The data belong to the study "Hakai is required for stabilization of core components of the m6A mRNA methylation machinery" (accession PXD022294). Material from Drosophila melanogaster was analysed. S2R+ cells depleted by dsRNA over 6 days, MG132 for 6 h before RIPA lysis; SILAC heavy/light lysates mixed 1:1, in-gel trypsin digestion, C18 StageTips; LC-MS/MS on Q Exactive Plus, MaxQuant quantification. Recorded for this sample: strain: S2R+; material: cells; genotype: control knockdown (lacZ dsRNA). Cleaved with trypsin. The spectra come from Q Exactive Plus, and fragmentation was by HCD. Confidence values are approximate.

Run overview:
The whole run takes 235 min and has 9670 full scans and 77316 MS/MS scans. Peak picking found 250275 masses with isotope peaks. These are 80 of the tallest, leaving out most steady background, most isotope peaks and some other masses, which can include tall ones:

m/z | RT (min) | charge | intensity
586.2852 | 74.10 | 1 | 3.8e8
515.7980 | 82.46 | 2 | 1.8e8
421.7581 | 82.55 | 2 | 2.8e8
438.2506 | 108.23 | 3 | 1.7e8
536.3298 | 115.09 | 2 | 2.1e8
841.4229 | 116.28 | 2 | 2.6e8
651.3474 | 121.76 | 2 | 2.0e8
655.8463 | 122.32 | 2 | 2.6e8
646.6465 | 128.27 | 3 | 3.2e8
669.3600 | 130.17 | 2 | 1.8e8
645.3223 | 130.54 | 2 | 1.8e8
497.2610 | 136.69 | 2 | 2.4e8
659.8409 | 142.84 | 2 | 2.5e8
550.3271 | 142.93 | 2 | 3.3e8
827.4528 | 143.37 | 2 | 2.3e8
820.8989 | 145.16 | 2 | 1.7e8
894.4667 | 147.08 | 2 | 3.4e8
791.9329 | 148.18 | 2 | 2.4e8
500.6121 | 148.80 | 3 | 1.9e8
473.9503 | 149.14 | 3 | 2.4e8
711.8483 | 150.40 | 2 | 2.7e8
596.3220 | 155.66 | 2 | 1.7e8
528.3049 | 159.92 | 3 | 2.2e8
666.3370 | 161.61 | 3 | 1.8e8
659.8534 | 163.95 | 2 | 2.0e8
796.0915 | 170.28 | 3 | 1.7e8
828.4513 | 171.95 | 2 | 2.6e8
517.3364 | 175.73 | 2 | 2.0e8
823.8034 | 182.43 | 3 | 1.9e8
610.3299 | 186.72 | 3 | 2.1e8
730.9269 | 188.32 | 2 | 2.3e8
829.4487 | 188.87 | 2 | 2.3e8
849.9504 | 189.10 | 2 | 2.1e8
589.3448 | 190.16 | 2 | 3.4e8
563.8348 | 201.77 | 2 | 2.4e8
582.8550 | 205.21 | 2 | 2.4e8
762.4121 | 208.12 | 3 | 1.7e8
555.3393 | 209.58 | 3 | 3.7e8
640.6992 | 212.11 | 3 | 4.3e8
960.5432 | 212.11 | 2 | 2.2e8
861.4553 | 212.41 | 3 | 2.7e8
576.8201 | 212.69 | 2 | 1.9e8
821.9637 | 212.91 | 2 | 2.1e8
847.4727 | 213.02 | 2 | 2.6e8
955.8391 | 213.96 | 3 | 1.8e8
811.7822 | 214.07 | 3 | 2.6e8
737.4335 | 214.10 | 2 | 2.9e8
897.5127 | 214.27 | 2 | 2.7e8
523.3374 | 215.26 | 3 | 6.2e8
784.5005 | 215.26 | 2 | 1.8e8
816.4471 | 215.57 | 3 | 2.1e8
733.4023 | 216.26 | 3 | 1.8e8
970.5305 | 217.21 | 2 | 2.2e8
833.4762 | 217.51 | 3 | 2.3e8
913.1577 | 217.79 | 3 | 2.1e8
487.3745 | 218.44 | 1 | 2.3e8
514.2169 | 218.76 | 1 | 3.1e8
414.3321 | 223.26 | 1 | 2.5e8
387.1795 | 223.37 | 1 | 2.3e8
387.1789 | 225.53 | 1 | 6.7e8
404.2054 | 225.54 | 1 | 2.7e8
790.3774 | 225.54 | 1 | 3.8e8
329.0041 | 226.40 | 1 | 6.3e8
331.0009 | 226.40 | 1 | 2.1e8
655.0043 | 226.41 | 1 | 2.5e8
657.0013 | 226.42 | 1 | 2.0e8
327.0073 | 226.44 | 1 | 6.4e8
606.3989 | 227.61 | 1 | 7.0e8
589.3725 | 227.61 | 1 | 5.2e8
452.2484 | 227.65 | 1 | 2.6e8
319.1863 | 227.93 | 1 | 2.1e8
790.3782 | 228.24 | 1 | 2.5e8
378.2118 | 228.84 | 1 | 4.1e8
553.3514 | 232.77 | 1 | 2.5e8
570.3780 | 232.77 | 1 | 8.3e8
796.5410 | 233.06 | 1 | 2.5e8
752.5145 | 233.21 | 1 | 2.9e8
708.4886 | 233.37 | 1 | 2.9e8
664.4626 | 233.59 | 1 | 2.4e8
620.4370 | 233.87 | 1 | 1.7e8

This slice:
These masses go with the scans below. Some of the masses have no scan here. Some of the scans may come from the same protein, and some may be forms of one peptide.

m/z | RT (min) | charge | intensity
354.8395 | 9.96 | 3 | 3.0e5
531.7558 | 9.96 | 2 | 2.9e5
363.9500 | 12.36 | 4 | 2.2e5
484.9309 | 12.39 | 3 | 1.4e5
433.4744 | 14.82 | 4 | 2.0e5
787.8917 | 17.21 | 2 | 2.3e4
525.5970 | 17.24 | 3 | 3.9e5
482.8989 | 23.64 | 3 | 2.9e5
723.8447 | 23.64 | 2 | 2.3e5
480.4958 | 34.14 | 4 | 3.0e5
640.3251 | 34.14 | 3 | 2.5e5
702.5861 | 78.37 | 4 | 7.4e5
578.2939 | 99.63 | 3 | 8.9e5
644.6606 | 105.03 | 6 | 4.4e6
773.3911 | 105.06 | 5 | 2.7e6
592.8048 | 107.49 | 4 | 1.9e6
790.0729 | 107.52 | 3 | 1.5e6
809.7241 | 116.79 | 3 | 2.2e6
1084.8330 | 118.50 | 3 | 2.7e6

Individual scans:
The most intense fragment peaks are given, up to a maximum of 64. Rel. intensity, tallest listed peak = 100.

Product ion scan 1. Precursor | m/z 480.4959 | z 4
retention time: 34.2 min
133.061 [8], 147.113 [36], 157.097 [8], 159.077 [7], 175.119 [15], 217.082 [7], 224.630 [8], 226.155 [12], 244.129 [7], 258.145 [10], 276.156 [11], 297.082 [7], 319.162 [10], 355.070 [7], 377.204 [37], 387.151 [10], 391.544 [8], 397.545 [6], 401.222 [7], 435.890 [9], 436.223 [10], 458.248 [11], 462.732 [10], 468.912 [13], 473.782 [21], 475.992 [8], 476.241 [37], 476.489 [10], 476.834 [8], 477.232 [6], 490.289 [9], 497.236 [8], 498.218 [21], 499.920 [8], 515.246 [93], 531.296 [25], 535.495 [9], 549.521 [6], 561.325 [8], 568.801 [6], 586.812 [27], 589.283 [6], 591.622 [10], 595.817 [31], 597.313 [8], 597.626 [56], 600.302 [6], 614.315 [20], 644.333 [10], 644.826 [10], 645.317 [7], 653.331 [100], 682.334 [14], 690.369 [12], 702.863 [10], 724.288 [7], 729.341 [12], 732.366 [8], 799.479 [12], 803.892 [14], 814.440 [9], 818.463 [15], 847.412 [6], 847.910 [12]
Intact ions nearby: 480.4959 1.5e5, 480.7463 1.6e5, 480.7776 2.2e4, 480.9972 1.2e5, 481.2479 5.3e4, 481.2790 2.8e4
Best candidate: KPSSDVDEDKKEAITEK (confidence 0.99)
From: Titin (clone 1.14, B7Z0I8)
Annotated peaks: 653.331 is y11^2, 515.246 is b5, 597.626 is y16^3, 377.204 is y3, 476.241 is parent-NH3^4, 147.113 is y1, 595.817 is y10^2, 586.812 is y10-H2O^2, 531.296 is y9^2, 473.782 is y8^2, 498.218 is b5-NH3, 614.315 is b6, 818.463 is y7, 803.892 is y14^2, 468.912 is y12^3, 226.155 is b2, 690.369 is y6, 729.341 is b7, 847.910 is y15^2+i, 276.156 is y2, 258.145 is y2-H2O, 702.863 is y12^2, 436.223 is y11^3+i, 387.151 is internal-PSSD, 591.622 is b16^3, 476.489 is parent-NH3^4+i, 490.289 is y4, 435.890 is y11^3, 561.325 is y5, 157.097 is b3^2, 475.992 is parent-H2O^4, 497.236 is b5-H2O, 401.222 is y7-NH3^2, 244.129 is internal-DK, 477.232 is b13^3, 397.545 is y10^3, 847.412 is y15^2

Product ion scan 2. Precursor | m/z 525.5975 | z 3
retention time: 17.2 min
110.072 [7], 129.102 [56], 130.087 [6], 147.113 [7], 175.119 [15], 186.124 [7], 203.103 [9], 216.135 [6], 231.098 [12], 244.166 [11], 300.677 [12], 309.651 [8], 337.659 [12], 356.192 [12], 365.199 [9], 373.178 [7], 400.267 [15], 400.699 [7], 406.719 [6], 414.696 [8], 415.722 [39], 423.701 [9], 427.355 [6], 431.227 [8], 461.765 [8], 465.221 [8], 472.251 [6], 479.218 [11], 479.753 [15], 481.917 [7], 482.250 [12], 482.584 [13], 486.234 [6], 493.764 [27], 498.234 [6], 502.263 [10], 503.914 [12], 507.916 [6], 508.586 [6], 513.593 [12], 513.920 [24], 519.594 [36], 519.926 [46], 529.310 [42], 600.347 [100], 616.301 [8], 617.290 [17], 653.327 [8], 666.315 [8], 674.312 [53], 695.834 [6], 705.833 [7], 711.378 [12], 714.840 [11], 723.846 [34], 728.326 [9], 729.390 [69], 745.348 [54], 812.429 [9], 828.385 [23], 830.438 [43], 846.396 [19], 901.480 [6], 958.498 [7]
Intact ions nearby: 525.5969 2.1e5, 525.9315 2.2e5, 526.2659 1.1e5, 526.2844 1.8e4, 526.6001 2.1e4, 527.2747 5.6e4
Best candidate: KGSASADGATEAERPK (confidence 0.99)
From: Titin (clone 1.14, B7Z0I8)
Annotated peaks: 600.347 is y5, 729.390 is y6, 129.102 is y1-H2O, 745.348 is b9, 674.312 is b8, 519.926 is parent-NH3^3, 830.438 is y7, 529.310 is y4, 415.722 is y7^2, 519.594 is parent-H2O^3, 723.846 is y15^2, 828.385 is b10-H2O, 846.396 is b10, 617.290 is b7, 400.267 is y3, 479.753 is y9^2, 300.677 is y5^2, 337.659 is b8^2, 231.098 is internal-TE, 711.378 is y6-H2O, 356.192 is y6-H2O^2, 244.166 is y2, 714.840 is b15^2, 479.218 is b11-H2O^2, 502.263 is b6, 423.701 is b10^2, 365.199 is y6^2, 728.326 is b9-NH3, 203.103 is internal-TE-CO, 812.429 is y7-H2O, 414.696 is b10-H2O^2, 616.301 is y12^2, 666.315 is b14^2, 431.227 is b5, 186.124 is b2, 958.498 is y9, 705.833 is b15-H2O^2, 147.113 is y1, 373.178 is b9^2, 901.480 is y8, 130.087 is y1-NH3, 406.719 is y7-H2O^2, 486.234 is internal-EAER

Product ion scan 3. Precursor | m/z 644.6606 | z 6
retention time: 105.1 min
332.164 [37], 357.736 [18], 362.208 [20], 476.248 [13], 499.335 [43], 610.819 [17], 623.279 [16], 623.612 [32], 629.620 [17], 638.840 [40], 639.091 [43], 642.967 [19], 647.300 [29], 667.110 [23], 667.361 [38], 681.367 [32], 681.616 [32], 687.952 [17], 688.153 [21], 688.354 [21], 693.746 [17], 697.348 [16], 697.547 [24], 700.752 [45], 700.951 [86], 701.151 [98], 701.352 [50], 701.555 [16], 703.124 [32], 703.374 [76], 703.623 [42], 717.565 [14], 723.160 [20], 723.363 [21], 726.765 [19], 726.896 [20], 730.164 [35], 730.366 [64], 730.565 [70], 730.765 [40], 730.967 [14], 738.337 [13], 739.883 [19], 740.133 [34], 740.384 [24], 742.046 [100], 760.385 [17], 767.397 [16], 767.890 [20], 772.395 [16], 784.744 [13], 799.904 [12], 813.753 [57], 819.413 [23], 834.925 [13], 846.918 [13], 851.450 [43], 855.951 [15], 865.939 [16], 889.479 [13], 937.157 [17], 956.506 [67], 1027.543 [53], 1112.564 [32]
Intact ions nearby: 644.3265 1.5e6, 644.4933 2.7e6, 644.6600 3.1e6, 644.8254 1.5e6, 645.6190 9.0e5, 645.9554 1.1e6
Best candidate: TIFPESTEM(+15.99)SGLISKPSNSEEKLTHEEESKPVKR picked at isotope +2 (confidence 0.90)
From: Titin (clone 1.14, B7Z0I8)
Annotated peaks: 742.046 is y19^3, 813.753 is y21^3, 851.450 is y22^3, 499.335 is y4, 1112.564 is y19^2, 819.413 is b15^2, 726.896 is y12^2, 362.208 is b3, 357.736 is y6^2, 610.819 is y10-H2O^2, 937.157 is y25^3, 784.744 is y20^3

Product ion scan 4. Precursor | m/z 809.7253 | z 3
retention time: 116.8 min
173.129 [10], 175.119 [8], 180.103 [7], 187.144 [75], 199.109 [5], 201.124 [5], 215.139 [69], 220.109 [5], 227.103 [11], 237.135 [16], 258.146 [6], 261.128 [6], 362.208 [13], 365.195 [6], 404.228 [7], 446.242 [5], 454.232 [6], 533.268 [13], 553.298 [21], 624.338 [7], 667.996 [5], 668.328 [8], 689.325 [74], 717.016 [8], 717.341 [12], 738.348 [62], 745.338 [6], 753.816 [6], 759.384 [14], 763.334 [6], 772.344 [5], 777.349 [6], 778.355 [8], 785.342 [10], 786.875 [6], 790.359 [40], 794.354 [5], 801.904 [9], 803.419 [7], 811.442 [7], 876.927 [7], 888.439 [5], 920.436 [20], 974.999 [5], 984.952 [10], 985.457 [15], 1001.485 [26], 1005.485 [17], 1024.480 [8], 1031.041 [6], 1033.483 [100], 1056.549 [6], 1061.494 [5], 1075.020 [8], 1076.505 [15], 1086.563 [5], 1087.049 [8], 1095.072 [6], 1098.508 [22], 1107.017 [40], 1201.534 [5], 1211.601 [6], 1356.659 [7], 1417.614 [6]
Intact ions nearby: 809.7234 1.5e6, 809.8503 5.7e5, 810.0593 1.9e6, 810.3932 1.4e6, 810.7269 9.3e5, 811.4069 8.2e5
Best candidate: TIFPESTEM(+15.99)SGLISKPSNSEEK (confidence 0.90)
From: Titin (clone 1.14, B7Z0I8)
Annotated peaks: 1033.483 is y19^2, 187.144 is a2, 689.325 is y19^3, 215.139 is b2, 738.348 is y20^3, 1107.017 is y20^2, 790.359 is y7, 1001.485 is y19-CH4SO^2, 1098.508 is y20-NH3^2, 920.436 is y17^2, 1005.485 is y9, 985.457 is y18^2+i, 1076.505 is b20^2, 362.208 is b3, 227.103 is internal-PE, 984.952 is y18^2, 173.129 is internal-IS-CO, 1024.480 is y19-H2O^2, 1075.020 is y20-CH4SO^2, 876.927 is y16^2, 258.146 is y2-H2O, 199.109 is internal-PE-CO, 201.124 is internal-IS, 772.344 is y7-H2O, 888.439 is y17-CH4SO^2

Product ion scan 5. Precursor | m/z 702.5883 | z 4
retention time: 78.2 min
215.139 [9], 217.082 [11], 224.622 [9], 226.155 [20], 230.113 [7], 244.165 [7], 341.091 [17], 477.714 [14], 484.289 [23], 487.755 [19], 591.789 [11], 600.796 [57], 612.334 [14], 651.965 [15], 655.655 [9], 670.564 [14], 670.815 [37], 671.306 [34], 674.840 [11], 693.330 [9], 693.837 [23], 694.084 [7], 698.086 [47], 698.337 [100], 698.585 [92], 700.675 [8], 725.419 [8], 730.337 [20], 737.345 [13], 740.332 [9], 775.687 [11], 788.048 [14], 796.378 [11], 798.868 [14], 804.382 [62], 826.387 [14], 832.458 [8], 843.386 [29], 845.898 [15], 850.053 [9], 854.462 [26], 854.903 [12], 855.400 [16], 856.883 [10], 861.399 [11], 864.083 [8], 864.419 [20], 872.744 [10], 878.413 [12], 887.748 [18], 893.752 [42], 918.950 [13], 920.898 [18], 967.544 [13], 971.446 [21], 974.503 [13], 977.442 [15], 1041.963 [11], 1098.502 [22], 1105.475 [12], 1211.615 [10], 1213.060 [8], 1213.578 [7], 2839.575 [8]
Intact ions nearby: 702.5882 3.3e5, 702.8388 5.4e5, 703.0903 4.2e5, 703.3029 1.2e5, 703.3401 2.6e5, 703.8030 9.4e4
Best candidate: KPSAEVLEIEDHGSDTKQEDDHSIK (confidence 0.99)
From: Titin (clone 1.14, B7Z0I8)
Annotated peaks: 698.337 is parent-NH3^4, 698.585 is parent-NH3^4+i, 804.382 is b15^2, 600.796 is y10^2, 698.086 is parent-H2O^4, 893.752 is y24^3, 670.815 is y24^4+i, 843.386 is y7, 854.462 is b8, 484.289 is y4, 1098.502 is y19^2, 971.446 is y8, 730.337 is y13^2, 226.155 is b2, 887.748 is b24^3, 920.898 is y16^2, 855.400 is b16^2+i, 977.442 is y17^2, 845.898 is b16-H2O^2, 651.965 is y17^3, 612.334 is b6, 670.564 is y24^4, 798.868 is y14^2, 477.714 is y8-NH3^2, 918.950 is b17^2, 967.544 is b9, 854.903 is b16^2, 861.399 is y23^3, 217.082 is internal-DT, 674.840 is b12^2, 591.789 is y10-H2O^2, 1041.963 is y18^2, 1211.615 is b11, 850.053 is b23^3, 655.655 is b18^3, 725.419 is b7

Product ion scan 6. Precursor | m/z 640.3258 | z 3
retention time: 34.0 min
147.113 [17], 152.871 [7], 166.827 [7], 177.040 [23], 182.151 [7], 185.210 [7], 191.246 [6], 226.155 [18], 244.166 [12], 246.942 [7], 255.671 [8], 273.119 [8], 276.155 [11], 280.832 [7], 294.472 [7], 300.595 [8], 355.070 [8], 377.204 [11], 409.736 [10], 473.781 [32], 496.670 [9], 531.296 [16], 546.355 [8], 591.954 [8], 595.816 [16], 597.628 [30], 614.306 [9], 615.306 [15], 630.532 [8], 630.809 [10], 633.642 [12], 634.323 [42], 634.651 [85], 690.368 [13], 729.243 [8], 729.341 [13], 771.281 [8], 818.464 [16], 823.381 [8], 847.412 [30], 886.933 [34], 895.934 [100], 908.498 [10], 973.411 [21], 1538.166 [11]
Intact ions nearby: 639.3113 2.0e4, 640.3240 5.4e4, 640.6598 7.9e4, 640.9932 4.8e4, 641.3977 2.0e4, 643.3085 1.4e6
The same neutral mass as scan 1, in a different charge state and at about the same time. Recurring here: that scan's y3, y6, y7, y8^2, y9^2, y10^2, y15^2 and y16^3.
Best candidate: KPSSDVDEDKKEAITEK (confidence 0.99)
From: Titin (clone 1.14, B7Z0I8)
Annotated peaks: 895.934 is y16^2, 634.651 is parent-NH3^3, 634.323 is parent-H2O^3, 886.933 is b16^2, 473.781 is y8^2, 597.628 is y16^3, 847.412 is y15^2, 973.411 is b9, 226.155 is b2, 147.113 is y1, 818.464 is y7, 531.296 is y9^2, 595.816 is y10^2, 615.306 is b11^2, 729.341 is b7, 690.368 is y6, 276.155 is y2, 377.204 is y3, 409.736 is y7^2, 614.306 is b6

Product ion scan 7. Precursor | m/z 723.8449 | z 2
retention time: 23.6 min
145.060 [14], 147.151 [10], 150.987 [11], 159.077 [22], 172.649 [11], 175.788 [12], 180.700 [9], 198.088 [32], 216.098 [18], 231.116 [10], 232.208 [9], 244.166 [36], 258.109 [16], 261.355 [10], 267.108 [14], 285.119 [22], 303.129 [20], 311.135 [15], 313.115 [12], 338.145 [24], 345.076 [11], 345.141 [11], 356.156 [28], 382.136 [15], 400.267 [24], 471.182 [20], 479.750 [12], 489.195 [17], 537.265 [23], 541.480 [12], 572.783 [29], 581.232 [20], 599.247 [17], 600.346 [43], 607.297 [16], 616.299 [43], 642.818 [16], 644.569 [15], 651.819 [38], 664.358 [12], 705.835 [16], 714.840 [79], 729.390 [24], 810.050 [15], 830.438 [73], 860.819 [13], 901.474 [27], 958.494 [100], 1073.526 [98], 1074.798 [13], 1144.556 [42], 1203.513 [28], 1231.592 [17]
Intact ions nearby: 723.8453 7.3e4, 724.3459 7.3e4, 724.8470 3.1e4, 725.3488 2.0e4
Relative to scan 2, this peptide measures about 128.10 Da lighter. The peaks in common include that scan's y3, y5, y6, y7, y8, y9, y9^2 and y12^2. Moved by the same mass: that scan's b5 to 303.129 (b4 here), b7 to 489.195 (b6 here).
Best candidate: GSASADGATEAERPK (confidence 0.99)
From: Titin (clone 1.14, B7Z0I8)
Annotated peaks: 958.494 is y9, 1073.526 is y10, 714.840 is parent-H2O^2, 830.438 is y7, 600.346 is y5, 616.299 is y12^2, 1144.556 is y11, 651.819 is y13^2, 244.166 is y2, 198.088 is b3-H2O, 572.783 is y11^2, 356.156 is b5-H2O, 1203.513 is b13, 901.474 is y8, 400.267 is y3, 729.390 is y6, 537.265 is y10^2, 285.119 is b4-H2O, 159.077 is internal-SA, 471.182 is b6-H2O, 303.129 is b4, 216.098 is b3, 1231.592 is y12, 489.195 is b6, 599.247 is b8-H2O, 642.818 is y13-H2O^2, 607.297 is y12-H2O^2, 145.060 is b2, 479.750 is y9^2, 345.141 is internal-ASAD

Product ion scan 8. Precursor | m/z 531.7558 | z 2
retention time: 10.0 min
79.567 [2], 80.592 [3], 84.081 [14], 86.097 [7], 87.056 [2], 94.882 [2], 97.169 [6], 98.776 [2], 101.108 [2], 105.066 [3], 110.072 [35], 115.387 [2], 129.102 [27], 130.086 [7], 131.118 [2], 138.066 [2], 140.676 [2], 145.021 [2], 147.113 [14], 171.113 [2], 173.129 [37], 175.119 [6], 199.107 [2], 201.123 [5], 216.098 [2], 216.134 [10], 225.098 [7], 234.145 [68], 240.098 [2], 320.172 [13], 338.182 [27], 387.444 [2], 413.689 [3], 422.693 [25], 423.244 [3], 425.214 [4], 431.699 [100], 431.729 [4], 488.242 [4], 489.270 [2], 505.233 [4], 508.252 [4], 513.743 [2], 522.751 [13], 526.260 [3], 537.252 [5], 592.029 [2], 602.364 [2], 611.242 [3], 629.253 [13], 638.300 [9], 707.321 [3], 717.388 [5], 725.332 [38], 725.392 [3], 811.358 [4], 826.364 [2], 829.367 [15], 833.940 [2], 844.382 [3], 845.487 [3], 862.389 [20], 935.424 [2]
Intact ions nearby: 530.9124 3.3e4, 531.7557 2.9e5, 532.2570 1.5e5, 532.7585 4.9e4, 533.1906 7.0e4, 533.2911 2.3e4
Best candidate: SIHSTSTDSK (confidence 0.99)
From: Titin (clone 1.14, B7Z0I8)
Annotated peaks: 431.699 is y8^2, 234.145 is y2, 725.332 is y7, 173.129 is a2, 110.072 is immonium H, 129.102 is y1-H2O, 338.182 is b3, 422.693 is y8-H2O^2, 862.389 is y8, 829.367 is b8, 147.113 is y1, 84.081 is immonium K-NH3, 320.172 is b3-H2O, 522.751 is parent-H2O^2, 216.134 is y2-H2O, 638.300 is y6, 130.086 is y1-NH3, 225.098 is internal-HS, 86.097 is immonium L/I, 537.252 is y5, 201.123 is b2, 425.214 is b4, 811.358 is b8-H2O, 508.252 is b5-H2O, 488.242 is y9^2, 844.382 is y8-H2O, 526.260 is b5, 707.321 is y7-H2O, 101.108 is immonium K

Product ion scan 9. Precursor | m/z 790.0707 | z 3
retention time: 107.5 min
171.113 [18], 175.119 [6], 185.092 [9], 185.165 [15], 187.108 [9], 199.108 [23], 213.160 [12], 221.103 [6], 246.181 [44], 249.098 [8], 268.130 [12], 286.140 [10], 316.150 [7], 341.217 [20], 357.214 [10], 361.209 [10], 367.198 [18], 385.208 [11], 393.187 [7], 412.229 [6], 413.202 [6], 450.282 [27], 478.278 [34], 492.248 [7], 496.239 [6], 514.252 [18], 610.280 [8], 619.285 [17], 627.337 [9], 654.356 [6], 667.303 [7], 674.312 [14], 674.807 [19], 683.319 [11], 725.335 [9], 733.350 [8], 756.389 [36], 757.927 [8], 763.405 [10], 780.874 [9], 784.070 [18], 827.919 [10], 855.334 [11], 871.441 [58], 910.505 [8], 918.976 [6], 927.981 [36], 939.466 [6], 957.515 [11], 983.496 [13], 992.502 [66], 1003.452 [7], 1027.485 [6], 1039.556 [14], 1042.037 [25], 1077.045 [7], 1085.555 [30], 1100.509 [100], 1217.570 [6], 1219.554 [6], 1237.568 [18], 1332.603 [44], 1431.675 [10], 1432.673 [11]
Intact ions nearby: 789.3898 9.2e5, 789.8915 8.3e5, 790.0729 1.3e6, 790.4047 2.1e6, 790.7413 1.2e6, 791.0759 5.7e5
Best candidate: TPSVELSETTANVEQKEIAGHK (confidence 0.99)
From: Titin (clone 1.14, B7Z0I8)
Annotated peaks: 992.502 is y18^2, 871.441 is y16^2, 756.389 is y21^3, 927.981 is y17^2, 1085.555 is y20^2, 1042.037 is y19^2, 199.108 is b2, 784.070 is parent-H2O^3, 367.198 is b4-H2O, 171.113 is a2, 514.252 is b5, 1039.556 is y9, 983.496 is y18-H2O^2, 268.130 is b3-H2O, 385.208 is b4, 763.405 is y14^2, 286.140 is b3, 827.919 is y15^2, 357.214 is a4, 185.092 is internal-PS, 627.337 is b6, 187.108 is internal-SV, 910.505 is y8, 1077.045 is y20-NH3^2, 316.150 is internal-SVE, 412.229 is y4, 1027.485 is b10-H2O, 654.356 is y6, 496.239 is b5-H2O, 918.976 is y17-H2O^2, 413.202 is internal-PSVE
Probably mixed in: LVQHPNSYFMDVK, charge 2, m/z 789.40; its peaks: 213.160 is b2, 246.181 is y2, 341.217 is b3, 361.209 is y3, 478.278 is b4, 492.248 is y4, 939.466 is b8, 1003.452 is y8, 1100.509 is y9, 1217.570 is b10, 1237.568 is y10, 1332.603 is b11, 1431.675 is b12

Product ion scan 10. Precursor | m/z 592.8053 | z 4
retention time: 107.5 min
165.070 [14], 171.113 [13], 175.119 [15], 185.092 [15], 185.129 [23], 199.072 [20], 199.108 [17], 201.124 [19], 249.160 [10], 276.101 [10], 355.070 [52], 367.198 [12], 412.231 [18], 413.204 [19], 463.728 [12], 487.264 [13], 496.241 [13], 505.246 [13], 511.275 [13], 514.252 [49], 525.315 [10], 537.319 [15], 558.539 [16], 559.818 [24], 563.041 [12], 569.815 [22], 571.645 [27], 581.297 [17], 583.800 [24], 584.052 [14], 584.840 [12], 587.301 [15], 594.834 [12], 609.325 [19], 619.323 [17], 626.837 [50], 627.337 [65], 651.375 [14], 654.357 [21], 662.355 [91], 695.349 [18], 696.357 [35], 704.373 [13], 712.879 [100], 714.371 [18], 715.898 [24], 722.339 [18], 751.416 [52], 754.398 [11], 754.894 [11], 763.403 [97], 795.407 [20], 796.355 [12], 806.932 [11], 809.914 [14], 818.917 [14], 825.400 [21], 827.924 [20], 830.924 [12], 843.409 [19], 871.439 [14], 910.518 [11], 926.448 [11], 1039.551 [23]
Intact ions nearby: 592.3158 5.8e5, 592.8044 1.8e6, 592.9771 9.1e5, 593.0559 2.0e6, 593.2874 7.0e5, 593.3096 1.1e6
The same neutral mass as scan 9, in a different charge state and at about the same time. Shared peaks include scan 9's b6, y4, y6, y8, y9, y14^2, y15^2 and y16^2.
Best candidate: TPSVELSETTANVEQKEIAGHK (confidence 0.98)
From: Titin (clone 1.14, B7Z0I8)
Annotated peaks: 712.879 is y13^2, 763.403 is y14^2, 662.355 is y12^2, 627.337 is b6, 626.837 is y11^2, 514.252 is b5, 696.357 is b7-H2O, 185.129 is internal-IA, 1039.551 is y9, 569.815 is y10^2, 654.357 is y6, 825.400 is b8-H2O, 827.924 is y15^2, 413.204 is internal-PSVE, 201.124 is internal-LS, 843.409 is b8, 609.325 is b6-H2O, 412.231 is y4, 714.371 is b7, 199.108 is b2, 581.297 is y16^3, 185.092 is internal-PS, 871.439 is y16^2, 818.917 is y15-H2O^2, 496.241 is b5-H2O, 511.275 is y9-H2O^2, 171.113 is a2, 367.198 is b4-H2O, 754.894 is y14-NH3^2, 926.448 is b9-H2O, 910.518 is y8, 754.398 is y14-H2O^2, 525.315 is y5

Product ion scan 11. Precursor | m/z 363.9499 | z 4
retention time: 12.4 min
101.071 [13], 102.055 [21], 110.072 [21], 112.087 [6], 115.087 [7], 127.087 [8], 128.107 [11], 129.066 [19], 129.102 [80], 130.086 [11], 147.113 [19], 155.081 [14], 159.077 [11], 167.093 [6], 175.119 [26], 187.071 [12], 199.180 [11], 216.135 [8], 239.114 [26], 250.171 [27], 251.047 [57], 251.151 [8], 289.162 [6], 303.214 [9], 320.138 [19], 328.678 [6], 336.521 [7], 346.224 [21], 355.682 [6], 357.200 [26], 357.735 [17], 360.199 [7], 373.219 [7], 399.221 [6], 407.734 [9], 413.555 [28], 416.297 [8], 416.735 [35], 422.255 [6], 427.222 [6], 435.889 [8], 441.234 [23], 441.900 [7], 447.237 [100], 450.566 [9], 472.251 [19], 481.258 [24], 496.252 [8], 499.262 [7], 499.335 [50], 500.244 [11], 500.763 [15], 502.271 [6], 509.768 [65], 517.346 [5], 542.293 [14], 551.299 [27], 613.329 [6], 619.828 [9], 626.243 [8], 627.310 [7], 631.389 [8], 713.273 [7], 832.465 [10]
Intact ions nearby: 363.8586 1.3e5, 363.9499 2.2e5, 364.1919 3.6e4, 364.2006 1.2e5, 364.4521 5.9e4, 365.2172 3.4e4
Best candidate: LTHEEESKPVKR (confidence 0.99)
From: Titin (clone 1.14, B7Z0I8)
Annotated peaks: 447.237 is y11^3, 499.335 is y4, 413.555 is y10^3, 250.171 is y4^2, 551.299 is y9^2, 175.119 is y1, 102.055 is immonium E, 110.072 is immonium H, 357.735 is y6^2, 542.293 is y9-H2O^2, 303.214 is y2, 619.828 is y10^2, 112.087 is immonium R-NH3, 422.255 is y7^2

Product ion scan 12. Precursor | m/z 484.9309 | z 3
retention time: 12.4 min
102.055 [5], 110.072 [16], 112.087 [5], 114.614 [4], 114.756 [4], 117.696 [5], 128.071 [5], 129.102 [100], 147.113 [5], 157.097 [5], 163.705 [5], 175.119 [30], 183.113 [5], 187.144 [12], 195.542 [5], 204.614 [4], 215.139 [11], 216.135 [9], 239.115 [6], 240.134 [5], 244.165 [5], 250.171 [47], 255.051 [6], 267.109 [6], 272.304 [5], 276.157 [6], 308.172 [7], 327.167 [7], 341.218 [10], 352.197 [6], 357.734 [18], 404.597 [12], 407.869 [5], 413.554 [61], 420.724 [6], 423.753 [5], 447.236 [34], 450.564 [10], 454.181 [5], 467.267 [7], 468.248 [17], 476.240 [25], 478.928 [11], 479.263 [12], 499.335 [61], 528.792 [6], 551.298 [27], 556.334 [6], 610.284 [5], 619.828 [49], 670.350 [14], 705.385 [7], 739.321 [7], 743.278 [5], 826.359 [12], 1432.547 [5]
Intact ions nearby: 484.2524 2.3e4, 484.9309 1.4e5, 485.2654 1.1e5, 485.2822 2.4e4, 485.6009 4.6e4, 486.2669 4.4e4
The same neutral mass as scan 11, at another charge and at about the same time. Shared peaks include that scan's y1, y4, y4^2, y6^2, y9^2, y10^2, y10^3 and y11^3.
Best candidate: LTHEEESKPVKR (confidence 0.99)
From: Titin (clone 1.14, B7Z0I8)
Annotated peaks: 413.554 is y10^3, 499.335 is y4, 619.828 is y10^2, 250.171 is y4^2, 447.236 is y11^3, 175.119 is y1, 551.298 is y9^2, 357.734 is y6^2, 110.072 is immonium H, 670.350 is y11^2, 826.359 is b7, 479.263 is parent-H2O^3+i, 187.144 is a2, 215.139 is b2, 478.928 is parent-H2O^3, 216.135 is internal-SK, 739.321 is b6, 267.109 is internal-HE, 239.115 is internal-TH, 352.197 is b3, 610.284 is b5, 102.055 is immonium E, 112.087 is immonium R-NH3

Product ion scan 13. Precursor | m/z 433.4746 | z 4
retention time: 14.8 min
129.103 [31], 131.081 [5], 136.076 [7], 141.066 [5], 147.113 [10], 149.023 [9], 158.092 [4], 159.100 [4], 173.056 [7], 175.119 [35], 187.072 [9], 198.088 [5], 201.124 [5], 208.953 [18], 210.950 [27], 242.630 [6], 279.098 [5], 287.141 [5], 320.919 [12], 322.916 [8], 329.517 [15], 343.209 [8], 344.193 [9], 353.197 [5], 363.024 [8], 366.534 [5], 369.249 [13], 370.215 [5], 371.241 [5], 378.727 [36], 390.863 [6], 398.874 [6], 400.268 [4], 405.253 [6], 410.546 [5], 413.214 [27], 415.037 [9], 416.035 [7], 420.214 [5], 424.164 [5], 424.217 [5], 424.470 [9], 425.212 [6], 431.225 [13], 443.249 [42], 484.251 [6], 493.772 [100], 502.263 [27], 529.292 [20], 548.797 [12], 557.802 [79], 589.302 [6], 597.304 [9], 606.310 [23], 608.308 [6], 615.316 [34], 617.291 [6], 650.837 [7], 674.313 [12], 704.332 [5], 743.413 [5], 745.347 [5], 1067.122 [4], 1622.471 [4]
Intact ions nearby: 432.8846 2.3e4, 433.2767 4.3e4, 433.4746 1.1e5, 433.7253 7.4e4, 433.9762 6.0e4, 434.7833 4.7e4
Relative to scan 2, the neutral mass is about 156.10 Da heavier. Shared peaks include that scan's b5, b6, b7, b8 and b9. Moved by the same mass, divided by the ion's charge: scan 2's y2 to 400.268 (y3 here), y5^2 to 378.727 (y6^2 here), y6^2 to 443.249 (y7^2 here), y7^2 to 493.772 (y8^2 here), y9^2 to 557.802 (y10^2 here).
Best candidate: KGSASADGATEAERPKR (confidence 0.99)
From: Titin (clone 1.14, B7Z0I8)
Annotated peaks: 493.772 is y8^2, 557.802 is y10^2, 443.249 is y7^2, 378.727 is y6^2, 175.119 is y1, 615.316 is y11^2, 413.214 is b5-H2O, 502.263 is b6, 606.310 is y11-H2O^2, 529.292 is y9^2, 329.517 is y8^3, 431.225 is b5, 548.797 is y10-H2O^2, 674.313 is b8, 187.072 is internal-AD, 344.193 is b4, 343.209 is y5^2, 650.837 is y12^2, 173.056 is internal-DG, 242.630 is b6-H2O^2, 484.251 is b6-H2O, 617.291 is b7, 353.197 is y9^3, 745.347 is b9, 410.546 is y11^3, 370.215 is y6-NH3^2, 400.268 is y3, 158.092 is y1-NH3

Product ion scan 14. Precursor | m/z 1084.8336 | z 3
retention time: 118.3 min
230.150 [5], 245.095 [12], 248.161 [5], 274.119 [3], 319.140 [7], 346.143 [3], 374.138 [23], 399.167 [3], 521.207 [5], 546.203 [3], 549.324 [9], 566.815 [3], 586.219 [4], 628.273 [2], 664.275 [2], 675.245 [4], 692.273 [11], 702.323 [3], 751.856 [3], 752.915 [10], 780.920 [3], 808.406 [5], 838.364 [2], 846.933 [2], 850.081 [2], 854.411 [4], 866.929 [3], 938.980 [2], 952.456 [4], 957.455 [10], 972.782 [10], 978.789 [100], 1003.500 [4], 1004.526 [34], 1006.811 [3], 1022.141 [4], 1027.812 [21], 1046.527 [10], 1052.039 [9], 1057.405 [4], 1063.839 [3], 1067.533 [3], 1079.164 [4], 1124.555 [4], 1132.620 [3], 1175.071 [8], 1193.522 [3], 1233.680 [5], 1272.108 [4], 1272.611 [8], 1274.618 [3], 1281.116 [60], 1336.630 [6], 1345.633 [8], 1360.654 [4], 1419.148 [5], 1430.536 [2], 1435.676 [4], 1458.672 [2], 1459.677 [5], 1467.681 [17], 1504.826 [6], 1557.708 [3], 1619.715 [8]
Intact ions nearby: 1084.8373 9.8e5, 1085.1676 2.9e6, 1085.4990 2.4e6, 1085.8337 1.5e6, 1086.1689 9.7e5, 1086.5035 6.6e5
Best candidate: GNFPM(+15.99)EPDTNQEQEDGTLTKPVSGDTSLTK (confidence 0.99)
From: Titin (clone 1.14, B7Z0I8)
Annotated peaks: 978.789 is y27^3, 1281.116 is y24^2, 1004.526 is y10, 374.138 is internal-PM(+15.99)E, 1027.812 is y28^3, 1467.681 is y27^2, 245.095 is internal-PM(+15.99), 692.273 is b6, 752.915 is y15^2, 549.324 is y5, 1175.071 is y22^2, 1272.611 is y24-NH3^2, 1345.633 is y25^2, 319.140 is b3, 1336.630 is y25-H2O^2, 1504.826 is y15, 1233.680 is y12, 248.161 is y2, 230.150 is y2-H2O, 1419.148 is y26^2, 808.406 is y8, 521.207 is internal-FPM(+15.99)E, 675.245 is b6-NH3, 1272.108 is y24-H2O^2, 1435.676 is y27-CH4SO^2, 1003.500 is y19^2, 586.219 is internal-PM(+15.99)EPD, 1079.164 is parent-NH3^3, 1124.555 is y21^2, 1132.620 is y11, 1067.533 is y20^2, 566.815 is y11^2, 399.167 is b4-NH3, 546.203 is b5-NH3, 1458.672 is y27-H2O^2, 938.980 is y18^2, 628.273 is b6-CH4SO, 664.275 is a6

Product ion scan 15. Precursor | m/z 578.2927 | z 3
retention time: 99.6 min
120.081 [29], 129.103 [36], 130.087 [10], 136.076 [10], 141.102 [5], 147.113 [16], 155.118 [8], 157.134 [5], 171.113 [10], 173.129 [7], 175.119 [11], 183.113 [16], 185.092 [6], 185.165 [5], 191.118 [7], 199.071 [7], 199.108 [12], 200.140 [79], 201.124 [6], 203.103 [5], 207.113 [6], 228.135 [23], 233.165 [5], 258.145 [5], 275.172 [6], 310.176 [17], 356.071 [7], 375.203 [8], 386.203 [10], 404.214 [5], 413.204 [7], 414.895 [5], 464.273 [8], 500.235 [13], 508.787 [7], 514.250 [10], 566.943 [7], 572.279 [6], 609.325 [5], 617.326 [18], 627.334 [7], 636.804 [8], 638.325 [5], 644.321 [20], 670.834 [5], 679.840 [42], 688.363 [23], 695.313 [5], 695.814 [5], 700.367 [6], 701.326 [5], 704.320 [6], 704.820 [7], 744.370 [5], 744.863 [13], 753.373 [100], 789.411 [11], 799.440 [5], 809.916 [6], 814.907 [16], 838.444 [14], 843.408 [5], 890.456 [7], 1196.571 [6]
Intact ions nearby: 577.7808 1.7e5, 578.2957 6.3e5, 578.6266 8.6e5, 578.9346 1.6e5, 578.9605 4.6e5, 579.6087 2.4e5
Against scan 9, the neutral mass is about 635.33 Da lighter. Recurring here: that scan's b2, b5 and b6. Moved by the same mass: scan 9's y8 to 275.172 (y2 here), y9 to 404.214 (y3 here).
Best candidate: TPSVELSETTANVEQK (confidence 0.99)
From: Titin (clone 1.14, B7Z0I8)
Annotated peaks: 129.103 is y1-H2O, 688.363 is y6, 617.326 is y5, 147.113 is y1, 199.108 is b2, 789.411 is y7, 386.203 is y3-H2O, 171.113 is a2, 130.087 is y1-NH3, 514.250 is b5, 627.334 is b6, 413.204 is internal-PSVE, 890.456 is y8, 275.172 is y2, 843.408 is b8, 609.325 is b6-H2O, 404.214 is y3, 258.145 is a3

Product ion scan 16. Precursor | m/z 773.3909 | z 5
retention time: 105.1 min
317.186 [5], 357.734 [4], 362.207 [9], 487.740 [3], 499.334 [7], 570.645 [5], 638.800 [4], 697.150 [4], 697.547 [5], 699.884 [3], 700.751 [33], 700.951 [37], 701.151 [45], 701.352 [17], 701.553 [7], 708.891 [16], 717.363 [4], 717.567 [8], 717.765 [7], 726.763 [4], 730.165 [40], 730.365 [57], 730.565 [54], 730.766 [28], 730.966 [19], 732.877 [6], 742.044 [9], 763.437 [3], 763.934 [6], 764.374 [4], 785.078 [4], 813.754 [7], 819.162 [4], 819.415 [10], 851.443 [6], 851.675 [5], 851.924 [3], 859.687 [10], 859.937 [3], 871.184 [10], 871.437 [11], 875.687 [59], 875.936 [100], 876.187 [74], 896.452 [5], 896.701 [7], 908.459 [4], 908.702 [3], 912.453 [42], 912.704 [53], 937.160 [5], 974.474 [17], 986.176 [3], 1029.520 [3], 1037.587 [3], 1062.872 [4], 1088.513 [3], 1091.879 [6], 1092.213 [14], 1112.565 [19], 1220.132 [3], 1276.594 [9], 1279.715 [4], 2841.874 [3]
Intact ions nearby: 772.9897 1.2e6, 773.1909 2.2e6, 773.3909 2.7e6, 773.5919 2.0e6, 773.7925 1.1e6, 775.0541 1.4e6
Best candidate: TIFPESTEM(+15.99)SGLISKPSNSEEKLTHEEESKPVKR picked at isotope +2 (confidence 0.90)
From: Titin (clone 1.14, B7Z0I8)
Annotated peaks: 730.365 is y32^5+i, 730.565 is y32^5+2i, 701.151 is y31^5+2i, 730.165 is y32^5, 700.951 is y31^5+i, 700.751 is y31^5, 730.766 is y32^5+3i, 1112.565 is y19^2, 701.352 is y31^5+3i, 1092.213 is y29^3+i, 819.415 is b15^2, 362.207 is b3, 742.044 is y19^3, 813.754 is y21^3, 499.334 is y4, 851.443 is y22^3, 1091.879 is y29^3, 937.160 is y25^3, 570.645 is y14^3, 357.734 is y6^2, 1062.872 is y28^3, 1220.132 is y21^2, 986.176 is y26^3

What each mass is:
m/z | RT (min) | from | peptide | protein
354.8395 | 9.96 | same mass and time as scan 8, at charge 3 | SIHSTSTDSK | clone 1.14
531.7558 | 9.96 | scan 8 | SIHSTSTDSK | clone 1.14
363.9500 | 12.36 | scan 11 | LTHEEESKPVKR | clone 1.14
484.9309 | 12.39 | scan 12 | LTHEEESKPVKR | clone 1.14
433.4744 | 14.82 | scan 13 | KGSASADGATEAERPKR | clone 1.14
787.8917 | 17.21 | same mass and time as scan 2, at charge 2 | KGSASADGATEAERPK | clone 1.14
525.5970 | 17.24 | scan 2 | KGSASADGATEAERPK | clone 1.14
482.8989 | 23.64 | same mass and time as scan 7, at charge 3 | GSASADGATEAERPK | clone 1.14
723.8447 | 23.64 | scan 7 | GSASADGATEAERPK | clone 1.14
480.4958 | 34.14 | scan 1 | KPSSDVDEDKKEAITEK | clone 1.14
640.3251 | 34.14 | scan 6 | KPSSDVDEDKKEAITEK | clone 1.14
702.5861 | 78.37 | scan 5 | KPSAEVLEIEDHGSDTKQEDDHSIK | clone 1.14
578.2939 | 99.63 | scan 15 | TPSVELSETTANVEQK | clone 1.14
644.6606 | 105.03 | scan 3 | TIFPESTEM(+15.99)SGLISKPSNSEEKLTHEEESKPVKR picked at isotope +2 | clone 1.14
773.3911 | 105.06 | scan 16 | TIFPESTEM(+15.99)SGLISKPSNSEEKLTHEEESKPVKR picked at isotope +2 | clone 1.14
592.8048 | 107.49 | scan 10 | TPSVELSETTANVEQKEIAGHK | clone 1.14
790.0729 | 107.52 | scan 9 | TPSVELSETTANVEQKEIAGHK | clone 1.14
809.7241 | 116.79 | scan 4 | TIFPESTEM(+15.99)SGLISKPSNSEEK | clone 1.14
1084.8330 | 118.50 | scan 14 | GNFPM(+15.99)EPDTNQEQEDGTLTKPVSGDTSLTK | clone 1.14

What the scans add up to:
- Scans 1, 2, 3, 4, 5, 6, 7, 8, 9, 10, 11, 12, 13, 14, 15 and 16: 12 peptides of Titin (clone 1.14, B7Z0I8). These scans cover residues 2301-2330, 2361-2370, 2383-2416, 2420-2436, 2440-2464, 2471-2487 and 2494-2515 of its 3441 residues.